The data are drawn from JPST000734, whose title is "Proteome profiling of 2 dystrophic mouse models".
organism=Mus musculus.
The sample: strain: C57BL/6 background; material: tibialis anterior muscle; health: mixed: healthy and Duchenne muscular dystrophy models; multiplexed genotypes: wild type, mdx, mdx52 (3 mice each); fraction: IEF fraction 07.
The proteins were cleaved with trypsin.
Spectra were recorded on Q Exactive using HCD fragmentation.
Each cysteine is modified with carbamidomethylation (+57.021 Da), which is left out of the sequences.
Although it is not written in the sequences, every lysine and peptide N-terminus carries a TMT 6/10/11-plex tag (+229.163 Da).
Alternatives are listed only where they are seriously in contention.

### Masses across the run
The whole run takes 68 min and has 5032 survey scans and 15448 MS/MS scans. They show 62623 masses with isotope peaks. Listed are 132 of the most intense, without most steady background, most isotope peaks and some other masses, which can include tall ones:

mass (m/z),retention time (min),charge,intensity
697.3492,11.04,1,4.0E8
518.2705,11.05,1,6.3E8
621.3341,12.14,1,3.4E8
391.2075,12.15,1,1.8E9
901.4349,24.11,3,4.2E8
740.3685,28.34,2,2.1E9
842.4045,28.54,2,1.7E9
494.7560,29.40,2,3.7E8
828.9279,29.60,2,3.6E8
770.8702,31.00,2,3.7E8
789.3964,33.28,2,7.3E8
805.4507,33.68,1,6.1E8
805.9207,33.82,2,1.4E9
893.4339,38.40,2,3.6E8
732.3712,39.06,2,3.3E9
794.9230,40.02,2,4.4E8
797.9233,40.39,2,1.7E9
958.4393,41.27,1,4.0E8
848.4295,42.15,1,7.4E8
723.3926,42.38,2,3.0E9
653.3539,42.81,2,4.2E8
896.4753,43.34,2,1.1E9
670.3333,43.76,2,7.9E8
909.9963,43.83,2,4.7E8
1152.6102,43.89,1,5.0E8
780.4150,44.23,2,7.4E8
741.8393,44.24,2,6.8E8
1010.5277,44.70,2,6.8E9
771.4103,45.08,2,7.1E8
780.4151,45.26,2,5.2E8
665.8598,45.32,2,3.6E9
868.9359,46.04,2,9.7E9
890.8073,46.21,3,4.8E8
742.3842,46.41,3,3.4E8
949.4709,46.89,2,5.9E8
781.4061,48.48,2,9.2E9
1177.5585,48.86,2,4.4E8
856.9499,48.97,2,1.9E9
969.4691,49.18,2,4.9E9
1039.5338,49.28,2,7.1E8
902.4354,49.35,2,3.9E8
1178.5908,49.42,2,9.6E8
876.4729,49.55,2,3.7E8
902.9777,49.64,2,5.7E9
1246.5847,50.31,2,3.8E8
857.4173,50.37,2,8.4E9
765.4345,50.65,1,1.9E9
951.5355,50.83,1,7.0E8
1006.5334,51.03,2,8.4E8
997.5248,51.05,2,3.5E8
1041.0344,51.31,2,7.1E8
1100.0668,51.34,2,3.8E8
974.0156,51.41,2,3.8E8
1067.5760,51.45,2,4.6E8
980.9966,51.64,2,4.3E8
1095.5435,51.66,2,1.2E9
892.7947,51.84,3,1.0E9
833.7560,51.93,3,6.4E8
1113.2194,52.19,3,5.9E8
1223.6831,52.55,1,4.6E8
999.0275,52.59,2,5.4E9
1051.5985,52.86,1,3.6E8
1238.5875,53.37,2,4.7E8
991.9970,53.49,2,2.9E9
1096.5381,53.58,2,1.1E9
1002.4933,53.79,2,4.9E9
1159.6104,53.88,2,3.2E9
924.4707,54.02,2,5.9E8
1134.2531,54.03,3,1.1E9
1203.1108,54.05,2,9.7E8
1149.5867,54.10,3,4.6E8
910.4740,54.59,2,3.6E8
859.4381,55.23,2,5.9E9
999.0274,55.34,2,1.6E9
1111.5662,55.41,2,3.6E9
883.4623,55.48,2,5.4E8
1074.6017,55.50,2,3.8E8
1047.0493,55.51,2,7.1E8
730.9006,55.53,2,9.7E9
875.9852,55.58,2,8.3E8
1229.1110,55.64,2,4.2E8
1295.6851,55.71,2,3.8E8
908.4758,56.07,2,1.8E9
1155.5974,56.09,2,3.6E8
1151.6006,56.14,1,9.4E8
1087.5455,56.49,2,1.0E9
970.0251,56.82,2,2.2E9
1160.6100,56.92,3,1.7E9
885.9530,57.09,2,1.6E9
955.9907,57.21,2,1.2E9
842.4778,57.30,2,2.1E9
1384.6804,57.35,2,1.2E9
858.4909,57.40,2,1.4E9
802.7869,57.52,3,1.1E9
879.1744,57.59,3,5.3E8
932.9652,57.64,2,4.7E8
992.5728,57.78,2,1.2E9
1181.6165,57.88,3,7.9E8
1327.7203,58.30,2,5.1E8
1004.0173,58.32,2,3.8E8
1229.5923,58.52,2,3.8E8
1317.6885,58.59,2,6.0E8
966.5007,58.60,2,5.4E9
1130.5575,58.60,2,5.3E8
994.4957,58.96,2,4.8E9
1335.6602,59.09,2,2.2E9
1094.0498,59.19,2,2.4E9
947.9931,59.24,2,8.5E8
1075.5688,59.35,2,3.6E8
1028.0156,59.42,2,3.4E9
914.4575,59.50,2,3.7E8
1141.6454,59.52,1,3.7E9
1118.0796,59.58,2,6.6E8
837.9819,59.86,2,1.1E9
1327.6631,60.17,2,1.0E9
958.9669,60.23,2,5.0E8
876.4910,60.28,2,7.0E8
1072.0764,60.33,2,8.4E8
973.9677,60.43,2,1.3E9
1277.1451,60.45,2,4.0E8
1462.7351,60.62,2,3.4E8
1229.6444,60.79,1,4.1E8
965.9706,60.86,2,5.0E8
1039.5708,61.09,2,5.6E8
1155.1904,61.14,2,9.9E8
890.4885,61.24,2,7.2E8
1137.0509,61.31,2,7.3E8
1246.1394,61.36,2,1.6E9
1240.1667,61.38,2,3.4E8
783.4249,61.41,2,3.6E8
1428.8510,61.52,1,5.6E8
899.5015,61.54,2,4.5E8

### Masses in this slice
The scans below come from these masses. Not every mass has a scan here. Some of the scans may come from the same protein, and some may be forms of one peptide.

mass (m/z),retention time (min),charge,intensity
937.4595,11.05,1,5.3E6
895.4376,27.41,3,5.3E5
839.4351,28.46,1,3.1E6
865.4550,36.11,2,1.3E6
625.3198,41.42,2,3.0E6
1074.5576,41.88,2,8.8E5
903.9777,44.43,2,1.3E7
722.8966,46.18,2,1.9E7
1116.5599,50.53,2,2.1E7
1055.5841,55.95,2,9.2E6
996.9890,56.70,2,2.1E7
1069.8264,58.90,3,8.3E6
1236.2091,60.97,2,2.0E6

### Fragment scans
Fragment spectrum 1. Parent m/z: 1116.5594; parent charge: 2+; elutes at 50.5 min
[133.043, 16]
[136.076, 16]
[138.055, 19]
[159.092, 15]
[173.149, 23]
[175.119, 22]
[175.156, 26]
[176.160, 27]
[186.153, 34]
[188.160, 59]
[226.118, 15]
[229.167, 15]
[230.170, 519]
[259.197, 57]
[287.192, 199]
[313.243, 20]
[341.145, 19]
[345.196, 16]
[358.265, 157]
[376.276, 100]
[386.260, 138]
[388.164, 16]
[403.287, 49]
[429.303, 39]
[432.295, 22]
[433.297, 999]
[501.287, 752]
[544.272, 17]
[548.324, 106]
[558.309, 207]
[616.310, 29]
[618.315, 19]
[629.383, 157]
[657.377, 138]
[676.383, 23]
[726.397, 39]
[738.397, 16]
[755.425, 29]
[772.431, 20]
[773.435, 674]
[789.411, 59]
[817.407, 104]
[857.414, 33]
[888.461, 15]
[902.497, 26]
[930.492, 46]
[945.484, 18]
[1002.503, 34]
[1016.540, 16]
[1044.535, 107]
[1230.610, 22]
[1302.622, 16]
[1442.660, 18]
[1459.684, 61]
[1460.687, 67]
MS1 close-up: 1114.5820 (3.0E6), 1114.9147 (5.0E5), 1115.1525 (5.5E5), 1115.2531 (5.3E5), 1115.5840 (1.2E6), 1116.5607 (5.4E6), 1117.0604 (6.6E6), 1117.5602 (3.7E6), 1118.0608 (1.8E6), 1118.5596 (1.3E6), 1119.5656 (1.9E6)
Match: GVDGVCLNWGGDPQDGK [99%]
Marked peaks:
433.297 y2+
501.287 b3+
773.435 y5+
230.170 cleaved tag
558.309 b4+
287.192 b1+
358.265 a2+
629.383 a5+
386.260 b2+
657.377 b5+
1044.535 b8+
548.324 y3+
817.407 b6+
376.276 y1+
1460.687 b12+ iso1
1459.684 b12+
789.411 a6+
259.197 a1+
930.492 b7+
1002.503 y8+
857.414 y14-H2O++
755.425 y5-H2O+
902.497 a7+
676.383 y4+
1230.610 b9+
341.145 int DPQ
945.484 y7+
1442.660 b12-NH3+
133.043 immonium C(cam)
1016.540 a8+
388.164 int CLN
1302.622 y10+
226.118 int PQ
159.092 immonium W
888.461 y6+

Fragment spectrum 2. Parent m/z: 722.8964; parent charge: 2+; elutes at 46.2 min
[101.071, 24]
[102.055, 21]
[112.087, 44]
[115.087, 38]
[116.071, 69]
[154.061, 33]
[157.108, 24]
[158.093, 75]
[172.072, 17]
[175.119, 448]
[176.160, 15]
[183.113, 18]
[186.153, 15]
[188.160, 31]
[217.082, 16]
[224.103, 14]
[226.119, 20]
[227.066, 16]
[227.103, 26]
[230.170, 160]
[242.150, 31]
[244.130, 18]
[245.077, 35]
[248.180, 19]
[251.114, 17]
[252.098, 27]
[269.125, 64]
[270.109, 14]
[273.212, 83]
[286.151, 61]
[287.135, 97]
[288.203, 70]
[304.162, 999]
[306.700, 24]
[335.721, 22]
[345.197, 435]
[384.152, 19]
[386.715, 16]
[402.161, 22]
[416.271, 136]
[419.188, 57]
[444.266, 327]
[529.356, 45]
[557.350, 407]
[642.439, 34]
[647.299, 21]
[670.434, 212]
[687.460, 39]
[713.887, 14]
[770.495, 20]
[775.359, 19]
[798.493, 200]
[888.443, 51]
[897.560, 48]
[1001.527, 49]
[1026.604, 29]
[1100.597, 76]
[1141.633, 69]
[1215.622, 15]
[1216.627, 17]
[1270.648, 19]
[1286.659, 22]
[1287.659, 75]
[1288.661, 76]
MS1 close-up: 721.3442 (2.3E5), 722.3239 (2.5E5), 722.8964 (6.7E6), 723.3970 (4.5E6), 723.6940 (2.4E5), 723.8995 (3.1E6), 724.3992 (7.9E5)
Match: DVLLQVEDER [99%]
Marked peaks:
304.162 y2+
175.119 y1+
345.197 b1+
557.350 b3+
444.266 b2+
670.434 b4+
798.493 b5+
230.170 cleaved tag
416.271 a2+
287.135 y2-NH3+
1100.597 y9+
158.093 y1-NH3+
1141.633 b8+
286.151 y2-H2O+
419.188 y3+
888.443 y7+
1001.527 y8+
897.560 b6+
529.356 a3+
112.087 immonium R-NH3
245.077 int ED
642.439 a4+
242.150 int LQ
1026.604 b7+
157.108 y1-H2O+
101.071 immonium Q
402.161 y3-NH3+
102.055 immonium E
647.299 y5+
770.495 a5+
775.359 y6+
217.082 int ED-CO
227.066 int ED-H2O
713.887 prec-H2O++

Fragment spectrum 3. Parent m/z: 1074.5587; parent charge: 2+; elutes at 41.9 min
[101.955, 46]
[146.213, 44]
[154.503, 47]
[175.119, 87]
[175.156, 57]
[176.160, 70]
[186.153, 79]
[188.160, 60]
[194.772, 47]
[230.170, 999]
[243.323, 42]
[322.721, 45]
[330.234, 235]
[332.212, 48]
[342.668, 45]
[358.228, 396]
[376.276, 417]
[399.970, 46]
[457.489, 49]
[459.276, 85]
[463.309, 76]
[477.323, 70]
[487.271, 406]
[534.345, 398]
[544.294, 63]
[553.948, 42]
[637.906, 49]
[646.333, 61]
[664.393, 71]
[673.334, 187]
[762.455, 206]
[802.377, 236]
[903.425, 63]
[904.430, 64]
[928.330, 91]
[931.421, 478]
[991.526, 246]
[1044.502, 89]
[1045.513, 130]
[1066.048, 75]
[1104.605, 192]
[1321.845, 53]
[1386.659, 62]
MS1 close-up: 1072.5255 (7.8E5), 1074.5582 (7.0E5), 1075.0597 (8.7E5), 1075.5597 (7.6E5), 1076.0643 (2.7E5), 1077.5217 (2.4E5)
Match: QEGEEEIIGGDVEGTK [99%]
Marked peaks:
230.170 cleaved tag
931.421 b6+
376.276 y1+
487.271 b2+
534.345 y3+
358.228 b1+
991.526 y8+
802.377 b5+
330.234 a1+
762.455 y5+
1104.605 y9+
673.334 b4+
1044.502 b7+
459.276 a2+
1066.048 prec-NH3++
477.323 y2+
904.430 a6+ iso1
903.425 a6+
544.294 b3+
1386.659 b11+

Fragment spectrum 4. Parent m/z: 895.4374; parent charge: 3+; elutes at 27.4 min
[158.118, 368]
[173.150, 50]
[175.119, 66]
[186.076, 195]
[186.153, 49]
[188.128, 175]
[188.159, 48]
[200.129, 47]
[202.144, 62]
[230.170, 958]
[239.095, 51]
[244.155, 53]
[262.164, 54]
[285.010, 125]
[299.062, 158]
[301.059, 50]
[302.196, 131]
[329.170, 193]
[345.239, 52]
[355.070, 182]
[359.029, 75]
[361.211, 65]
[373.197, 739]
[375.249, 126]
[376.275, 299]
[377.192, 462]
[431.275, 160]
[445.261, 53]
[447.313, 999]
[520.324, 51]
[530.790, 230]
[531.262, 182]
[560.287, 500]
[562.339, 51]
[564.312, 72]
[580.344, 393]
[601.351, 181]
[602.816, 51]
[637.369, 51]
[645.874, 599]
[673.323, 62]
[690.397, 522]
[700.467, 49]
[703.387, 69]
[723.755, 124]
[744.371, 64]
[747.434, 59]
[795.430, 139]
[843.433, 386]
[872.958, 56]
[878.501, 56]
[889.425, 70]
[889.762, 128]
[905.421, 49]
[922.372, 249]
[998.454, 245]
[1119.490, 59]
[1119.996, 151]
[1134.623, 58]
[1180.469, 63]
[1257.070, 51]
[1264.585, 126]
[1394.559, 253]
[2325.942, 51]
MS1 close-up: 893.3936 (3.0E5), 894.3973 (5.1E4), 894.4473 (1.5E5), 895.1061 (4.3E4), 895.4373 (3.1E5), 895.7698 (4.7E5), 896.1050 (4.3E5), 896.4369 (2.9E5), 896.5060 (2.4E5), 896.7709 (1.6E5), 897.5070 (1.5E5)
Match: GTGDCSDEEVDGKADGADAK [99%]
Marked peaks:
447.313 y2+
230.170 cleaved tag
645.874 y9++
690.397 y5+
560.287 b4+
376.275 y1+
1394.559 b11+
922.372 b7+
601.351 int DGKA
1119.996 b18++ iso1
889.762 prec-NH3+++
889.425 prec-H2O+++
703.387 y10++
1180.469 b9+
1119.490 b18++
872.958 y13-H2O++
445.261 b3+
562.339 y3+

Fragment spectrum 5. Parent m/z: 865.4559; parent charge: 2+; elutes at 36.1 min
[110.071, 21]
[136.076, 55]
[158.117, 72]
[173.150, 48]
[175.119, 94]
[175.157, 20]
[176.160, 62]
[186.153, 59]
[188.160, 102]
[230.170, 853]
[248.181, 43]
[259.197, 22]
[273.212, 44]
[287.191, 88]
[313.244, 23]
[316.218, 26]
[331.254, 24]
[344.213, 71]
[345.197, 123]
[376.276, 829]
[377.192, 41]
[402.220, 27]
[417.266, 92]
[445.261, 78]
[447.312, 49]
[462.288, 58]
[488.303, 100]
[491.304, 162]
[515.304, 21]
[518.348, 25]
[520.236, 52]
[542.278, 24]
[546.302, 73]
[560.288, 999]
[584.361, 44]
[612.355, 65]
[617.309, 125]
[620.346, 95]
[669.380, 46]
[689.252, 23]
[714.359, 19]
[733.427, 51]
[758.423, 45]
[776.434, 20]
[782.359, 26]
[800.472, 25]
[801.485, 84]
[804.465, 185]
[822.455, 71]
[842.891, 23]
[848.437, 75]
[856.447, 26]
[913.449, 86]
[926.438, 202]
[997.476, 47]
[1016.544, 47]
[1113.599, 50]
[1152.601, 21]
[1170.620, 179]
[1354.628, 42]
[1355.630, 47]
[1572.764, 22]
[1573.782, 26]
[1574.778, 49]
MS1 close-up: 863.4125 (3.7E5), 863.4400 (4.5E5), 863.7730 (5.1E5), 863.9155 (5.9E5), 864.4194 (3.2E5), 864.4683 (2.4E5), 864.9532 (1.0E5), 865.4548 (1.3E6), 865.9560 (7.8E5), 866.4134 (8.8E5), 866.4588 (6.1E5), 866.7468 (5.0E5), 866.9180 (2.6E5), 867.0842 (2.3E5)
Match: GGTDGPPDALEDK [99%]
Marked peaks:
560.288 b4+
230.170 cleaved tag
376.276 y1+
926.438 b8+
804.465 y5+
1170.620 y9+
491.304 y2+
617.309 b5+
620.346 y3+
417.266 a3+
287.191 b1+
445.261 b3+
344.213 b2+
733.427 y4+
1113.599 y8+
1355.630 b12+ iso1
1016.544 y7+
997.476 b9+
1354.628 b12+
316.218 a2+
856.447 prec-H2O++
542.278 b4-H2O+
259.197 a1+
1152.601 y9-H2O+
714.359 b6+

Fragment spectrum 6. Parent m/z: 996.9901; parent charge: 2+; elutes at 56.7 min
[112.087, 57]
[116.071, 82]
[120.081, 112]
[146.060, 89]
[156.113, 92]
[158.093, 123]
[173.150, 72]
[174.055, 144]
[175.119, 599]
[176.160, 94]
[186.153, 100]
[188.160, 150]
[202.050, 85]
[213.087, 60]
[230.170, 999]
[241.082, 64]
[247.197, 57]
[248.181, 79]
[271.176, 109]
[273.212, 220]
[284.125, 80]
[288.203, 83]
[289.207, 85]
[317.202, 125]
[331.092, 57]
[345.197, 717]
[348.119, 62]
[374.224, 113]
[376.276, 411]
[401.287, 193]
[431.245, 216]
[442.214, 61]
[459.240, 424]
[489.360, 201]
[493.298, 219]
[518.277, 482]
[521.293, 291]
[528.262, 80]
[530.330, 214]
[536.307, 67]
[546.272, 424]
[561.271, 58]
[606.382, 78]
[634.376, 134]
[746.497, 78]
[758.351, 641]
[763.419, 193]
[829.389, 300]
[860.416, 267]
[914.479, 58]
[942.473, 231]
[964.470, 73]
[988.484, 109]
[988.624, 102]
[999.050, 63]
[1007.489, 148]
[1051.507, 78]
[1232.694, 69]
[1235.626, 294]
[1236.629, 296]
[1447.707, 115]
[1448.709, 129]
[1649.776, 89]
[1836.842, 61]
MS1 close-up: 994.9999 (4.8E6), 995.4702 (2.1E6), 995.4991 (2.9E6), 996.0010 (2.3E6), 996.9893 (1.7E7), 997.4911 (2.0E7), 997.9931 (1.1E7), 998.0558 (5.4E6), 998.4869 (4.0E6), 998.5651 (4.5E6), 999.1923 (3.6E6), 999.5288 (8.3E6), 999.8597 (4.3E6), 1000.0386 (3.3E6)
Match: DNSPDALSSW(+31.99)EELLR [85%]
Marked peaks:
230.170 cleaved tag
345.197 b1+
758.351 b5+
175.119 y1+
518.277 a3+
459.240 b2+
546.272 b3+
829.389 b6+
1236.629 y10+ iso1
1235.626 y10+
860.416 y6-NH3+
942.473 b7+
431.245 a2+
530.330 y4+
401.287 y3+
1448.709 y12+ iso1
317.202 a1+
158.093 y1-NH3+
1447.707 y12+
271.176 y2-NH3+
988.484 prec-NH3++
288.203 y2+
528.262 b3-H2O+
284.125 int PDA
1051.507 y8+
964.470 y7+
348.119 int W(+31.99)E
442.214 b2-NH3+
213.087 int PD
914.479 a7+
112.087 immonium R-NH3

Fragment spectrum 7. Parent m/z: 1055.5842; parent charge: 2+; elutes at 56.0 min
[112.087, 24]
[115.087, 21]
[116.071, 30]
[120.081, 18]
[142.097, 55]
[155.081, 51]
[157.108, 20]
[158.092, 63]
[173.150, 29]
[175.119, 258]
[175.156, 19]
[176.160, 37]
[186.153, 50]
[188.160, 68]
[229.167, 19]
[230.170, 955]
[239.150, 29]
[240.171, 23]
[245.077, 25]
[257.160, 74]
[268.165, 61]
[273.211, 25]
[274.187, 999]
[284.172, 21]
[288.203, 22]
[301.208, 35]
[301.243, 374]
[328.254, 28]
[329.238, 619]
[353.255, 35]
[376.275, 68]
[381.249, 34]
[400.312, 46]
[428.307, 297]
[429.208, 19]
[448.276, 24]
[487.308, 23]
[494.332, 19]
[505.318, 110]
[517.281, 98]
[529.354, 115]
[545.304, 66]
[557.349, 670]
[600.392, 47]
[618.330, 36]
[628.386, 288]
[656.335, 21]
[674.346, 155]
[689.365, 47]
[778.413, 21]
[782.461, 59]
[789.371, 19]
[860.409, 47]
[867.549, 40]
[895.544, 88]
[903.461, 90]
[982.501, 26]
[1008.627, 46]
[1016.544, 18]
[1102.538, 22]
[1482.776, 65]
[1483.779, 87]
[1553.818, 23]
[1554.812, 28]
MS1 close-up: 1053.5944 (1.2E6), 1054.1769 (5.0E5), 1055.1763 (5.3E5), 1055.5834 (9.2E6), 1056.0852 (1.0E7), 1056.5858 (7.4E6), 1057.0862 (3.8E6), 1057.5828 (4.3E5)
Match: VVEAPGIIIEADEVGDVR [99%]
Marked peaks:
274.187 y2+
230.170 cleaved tag
557.349 b3+
329.238 b1+
301.243 a1+
428.307 b2+
628.386 b4+
175.119 y1+
674.346 y6+
529.354 a3+
895.544 b7+
1483.779 y14+ iso1
257.160 y2-NH3+
545.304 y5+
1482.776 y14+
158.092 y1-NH3+
268.165 int PGI
782.461 b6+
155.081 int PG
860.409 y8+
600.392 a4+
1008.627 b8+
400.312 a2+
867.549 a7+
381.249 int PGII
1554.812 y15+ iso1
245.077 int DE
112.087 immonium R-NH3
1553.818 y15+
1102.538 y10+
656.335 y6-H2O+
157.108 y1-H2O+
429.208 y4-NH3+
494.332 int PGIII
789.371 y7+

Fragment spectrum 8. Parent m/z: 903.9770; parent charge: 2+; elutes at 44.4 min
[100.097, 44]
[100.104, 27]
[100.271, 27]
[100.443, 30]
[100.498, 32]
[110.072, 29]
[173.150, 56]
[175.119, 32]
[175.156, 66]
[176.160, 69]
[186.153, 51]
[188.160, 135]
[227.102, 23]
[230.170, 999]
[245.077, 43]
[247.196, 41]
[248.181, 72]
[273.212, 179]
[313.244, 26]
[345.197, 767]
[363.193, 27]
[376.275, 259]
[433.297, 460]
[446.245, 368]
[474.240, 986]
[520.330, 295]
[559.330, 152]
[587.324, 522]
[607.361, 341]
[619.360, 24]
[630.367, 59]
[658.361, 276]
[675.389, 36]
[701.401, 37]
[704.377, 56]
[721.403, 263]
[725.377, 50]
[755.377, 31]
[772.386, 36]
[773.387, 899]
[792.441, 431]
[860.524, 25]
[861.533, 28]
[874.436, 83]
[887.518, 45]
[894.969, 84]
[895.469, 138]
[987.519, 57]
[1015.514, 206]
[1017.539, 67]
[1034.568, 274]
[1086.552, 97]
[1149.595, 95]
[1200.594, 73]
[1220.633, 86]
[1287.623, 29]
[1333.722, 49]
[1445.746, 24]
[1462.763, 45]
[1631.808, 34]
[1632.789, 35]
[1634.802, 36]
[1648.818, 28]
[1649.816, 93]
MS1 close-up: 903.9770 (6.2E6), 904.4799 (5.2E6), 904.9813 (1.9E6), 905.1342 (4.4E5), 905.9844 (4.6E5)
Match: DELADEIANSSGK [99%]
Marked peaks:
230.170 cleaved tag
474.240 b2+
773.387 b5+
345.197 b1+
587.324 b3+
433.297 y2+
792.441 y6+
446.245 a2+
607.361 y4+
520.330 y3+
658.361 b4+
1034.568 y8+
721.403 y5+
376.275 y1+
1015.514 b7+
559.330 a3+
895.469 prec-NH3++
1086.552 b8+
1149.595 y9+
1220.633 y10+
894.969 prec-H2O++
1200.594 b9+
1017.539 y8-NH3+
630.367 a4+
987.519 a7+
704.377 y5-NH3+
1333.722 y11+
1462.763 y12+
887.518 y7-H2O+
245.077 int DE
755.377 b5-H2O+
1287.623 b10+

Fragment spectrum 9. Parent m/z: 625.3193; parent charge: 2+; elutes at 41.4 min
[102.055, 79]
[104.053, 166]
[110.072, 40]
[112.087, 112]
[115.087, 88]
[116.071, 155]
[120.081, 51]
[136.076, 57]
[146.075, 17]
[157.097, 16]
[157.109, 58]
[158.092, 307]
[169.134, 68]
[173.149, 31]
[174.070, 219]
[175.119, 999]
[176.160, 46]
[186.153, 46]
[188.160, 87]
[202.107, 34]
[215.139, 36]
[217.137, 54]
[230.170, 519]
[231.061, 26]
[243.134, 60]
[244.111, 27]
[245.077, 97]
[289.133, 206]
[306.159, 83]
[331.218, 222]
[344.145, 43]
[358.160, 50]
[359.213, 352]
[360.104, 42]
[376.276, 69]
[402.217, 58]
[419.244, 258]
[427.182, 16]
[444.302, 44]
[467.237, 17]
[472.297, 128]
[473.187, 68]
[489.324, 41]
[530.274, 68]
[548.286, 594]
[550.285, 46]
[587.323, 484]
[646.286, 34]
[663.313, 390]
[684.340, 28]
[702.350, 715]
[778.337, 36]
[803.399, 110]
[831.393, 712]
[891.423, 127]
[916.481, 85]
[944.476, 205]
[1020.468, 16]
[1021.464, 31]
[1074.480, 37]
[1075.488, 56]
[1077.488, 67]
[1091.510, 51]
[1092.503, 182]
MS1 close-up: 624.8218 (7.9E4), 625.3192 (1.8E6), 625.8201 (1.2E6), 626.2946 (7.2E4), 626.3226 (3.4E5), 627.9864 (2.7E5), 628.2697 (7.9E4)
Match: ELDDELMR [99%]
Marked peaks:
175.119 y1+
702.350 b4+
831.393 b5+
548.286 y4+
230.170 cleaved tag
587.323 b3+
663.313 y5+
359.213 b1+
158.092 y1-NH3+
419.244 y3+
331.218 a1+
289.133 y2-NH3+
944.476 b6+
104.053 immonium M
472.297 b2+
891.423 y7+
112.087 immonium R-NH3
803.399 a5+
245.077 int DE
916.481 a6+
306.159 y2+
102.055 immonium E
530.274 y4-H2O+
473.187 int LDDE
243.134 int EL
157.109 y1-H2O+
402.217 y3-NH3+
358.160 int DEL
444.302 a2+
344.145 int LDD
360.104 int DDE
215.139 int EL-CO
778.337 y6+
646.286 y5-NH3+
684.340 b4-H2O+
231.061 int DD

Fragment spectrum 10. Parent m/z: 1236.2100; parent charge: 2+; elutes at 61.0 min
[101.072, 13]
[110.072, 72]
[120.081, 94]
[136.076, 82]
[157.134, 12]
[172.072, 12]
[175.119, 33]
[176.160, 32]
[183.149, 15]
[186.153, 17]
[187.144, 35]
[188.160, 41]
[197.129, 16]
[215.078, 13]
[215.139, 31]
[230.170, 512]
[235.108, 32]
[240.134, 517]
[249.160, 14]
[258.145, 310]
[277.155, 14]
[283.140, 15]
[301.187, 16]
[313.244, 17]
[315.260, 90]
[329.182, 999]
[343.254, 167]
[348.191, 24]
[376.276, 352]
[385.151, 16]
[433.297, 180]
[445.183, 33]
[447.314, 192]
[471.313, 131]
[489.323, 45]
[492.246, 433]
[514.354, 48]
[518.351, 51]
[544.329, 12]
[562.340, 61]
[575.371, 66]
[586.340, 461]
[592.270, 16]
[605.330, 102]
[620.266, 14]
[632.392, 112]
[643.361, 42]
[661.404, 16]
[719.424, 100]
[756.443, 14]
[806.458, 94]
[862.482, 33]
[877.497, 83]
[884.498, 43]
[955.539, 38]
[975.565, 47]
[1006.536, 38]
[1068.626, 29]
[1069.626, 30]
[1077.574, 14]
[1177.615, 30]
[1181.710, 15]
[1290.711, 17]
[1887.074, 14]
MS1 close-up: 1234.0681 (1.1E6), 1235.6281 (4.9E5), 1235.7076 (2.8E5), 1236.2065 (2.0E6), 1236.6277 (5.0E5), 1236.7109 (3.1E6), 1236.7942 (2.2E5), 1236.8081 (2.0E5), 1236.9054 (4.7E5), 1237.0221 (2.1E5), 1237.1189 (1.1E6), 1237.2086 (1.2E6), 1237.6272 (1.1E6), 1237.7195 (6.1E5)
Match: LQN(+0.98)GLQALLISDLSNVEGK [99%]
Marked peaks:
230.170 cleaved tag
586.340 b3+
376.276 y1+
433.297 y2+
343.254 b1+
471.313 b2+
315.260 a1+
562.340 y3+
975.565 y7+
884.498 b6+
643.361 b4+
955.539 b7+
862.482 y6+
1069.626 b8+ iso1
1068.626 b8+
1290.711 y10+
661.404 y4+
1181.710 b9+
756.443 b5+
101.072 immonium Q
544.329 y3-H2O+

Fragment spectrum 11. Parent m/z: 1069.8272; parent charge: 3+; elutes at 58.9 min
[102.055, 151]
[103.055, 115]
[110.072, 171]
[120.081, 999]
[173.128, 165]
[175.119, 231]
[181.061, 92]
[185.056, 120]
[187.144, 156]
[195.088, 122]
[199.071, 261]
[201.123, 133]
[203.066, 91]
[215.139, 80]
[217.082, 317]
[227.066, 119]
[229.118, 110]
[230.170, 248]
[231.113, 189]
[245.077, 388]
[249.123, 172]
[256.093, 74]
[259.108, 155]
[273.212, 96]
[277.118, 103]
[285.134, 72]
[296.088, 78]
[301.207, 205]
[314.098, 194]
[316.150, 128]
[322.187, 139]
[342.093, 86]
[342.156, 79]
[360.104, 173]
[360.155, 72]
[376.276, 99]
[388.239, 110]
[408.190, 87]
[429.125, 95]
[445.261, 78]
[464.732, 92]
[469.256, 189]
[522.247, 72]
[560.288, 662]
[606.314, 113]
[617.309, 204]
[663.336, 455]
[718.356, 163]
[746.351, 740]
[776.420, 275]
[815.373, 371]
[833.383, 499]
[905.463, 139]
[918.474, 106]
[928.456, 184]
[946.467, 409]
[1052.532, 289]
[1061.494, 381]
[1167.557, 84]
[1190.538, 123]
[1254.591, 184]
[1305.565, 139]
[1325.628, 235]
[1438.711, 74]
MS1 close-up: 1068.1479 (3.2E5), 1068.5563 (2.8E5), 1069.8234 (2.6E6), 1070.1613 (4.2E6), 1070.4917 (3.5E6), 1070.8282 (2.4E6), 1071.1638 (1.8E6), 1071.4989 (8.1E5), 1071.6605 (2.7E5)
Match: ASGDGESLDEDSEFTLASDFEIGHFFR [99%]
Marked peaks:
120.081 immonium F
746.351 b6+
560.288 b4+
833.383 b7+
663.336 y5+
946.467 b8+
245.077 int DE
1061.494 b9+
815.373 b7-H2O+
217.082 int ES
1052.532 y8+
776.420 y6+
199.071 int ES-H2O
230.170 cleaved tag
1325.628 y11+
175.119 y1+
301.207 b1+
617.309 b5+
231.113 int FT-H2O
469.256 y3+
1254.591 y10+
928.456 b8-H2O+
360.104 int DED
249.123 int FT
110.072 immonium H
173.128 int SL-CO
718.356 a6+
187.144 int TL-CO
259.108 int EF-H2O
102.055 immonium E
1305.565 b11+
322.187 y2+
905.463 y7+
201.123 int SL
316.150 int SLD
1190.538 b10+
195.088 int GH
185.056 int DS-H2O
227.066 int DE-H2O
606.314 y4+
388.239 b2+
229.118 int LD
918.474 a8+
277.118 int EF
273.212 a1+
203.066 int DS
342.093 int DED-H2O
1167.557 y9+
215.139 int TL
342.156 int GHF
445.261 b3+
1438.711 y12+
285.134 int HF

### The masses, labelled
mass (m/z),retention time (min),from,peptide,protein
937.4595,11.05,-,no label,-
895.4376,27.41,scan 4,GTGDCSDEEVDGKADGADAK,Myh9
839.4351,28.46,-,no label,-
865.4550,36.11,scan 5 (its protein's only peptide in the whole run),GGTDGPPDALEDK,CEFIP (rests on one peptide)
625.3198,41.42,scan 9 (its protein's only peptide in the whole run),ELDDELMR,Crym (rests on one peptide)
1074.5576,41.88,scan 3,QEGEEEIIGGDVEGTK,Xirp2
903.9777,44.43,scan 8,DELADEIANSSGK,Myh9
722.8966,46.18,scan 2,DVLLQVEDER,Myh9
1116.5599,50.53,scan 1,GVDGVCLNWGGDPQDGK,Pbxip1
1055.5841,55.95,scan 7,VVEAPGIIIEADEVGDVR,Xirp2
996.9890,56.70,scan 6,DNSPDALSSW(+31.99)EELLR,Pbxip1
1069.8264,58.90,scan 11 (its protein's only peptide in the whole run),ASGDGESLDEDSEFTLASDFEIGHFFR,Nap1l4 (rests on one peptide)
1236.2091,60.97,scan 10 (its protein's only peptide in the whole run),LQN(+0.98)GLQALLISDLSNVEGK,Nrdc (rests on one peptide)

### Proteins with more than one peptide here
- Scans 1 and 6: 2 peptides of Pre-B-cell leukemia transcription factor-interacting protein 1 (Pbxip1, Q3TVI8). These scans cover residues 348-364 and 561-575 of its 727 residues.
- Scans 2, 4 and 8: 3 peptides of Myosin-9 (Myh9, Q8VDD5). These scans cover residues 1704-1716, 1846-1855 and 1938-1957 of its 1960 residues.
- Scans 3 and 7: 2 peptides of Xin actin-binding repeat-containing protein 2 (Xirp2, Q4U4S6). These scans cover residues 1335-1352 and 1546-1561 of its 3784 residues.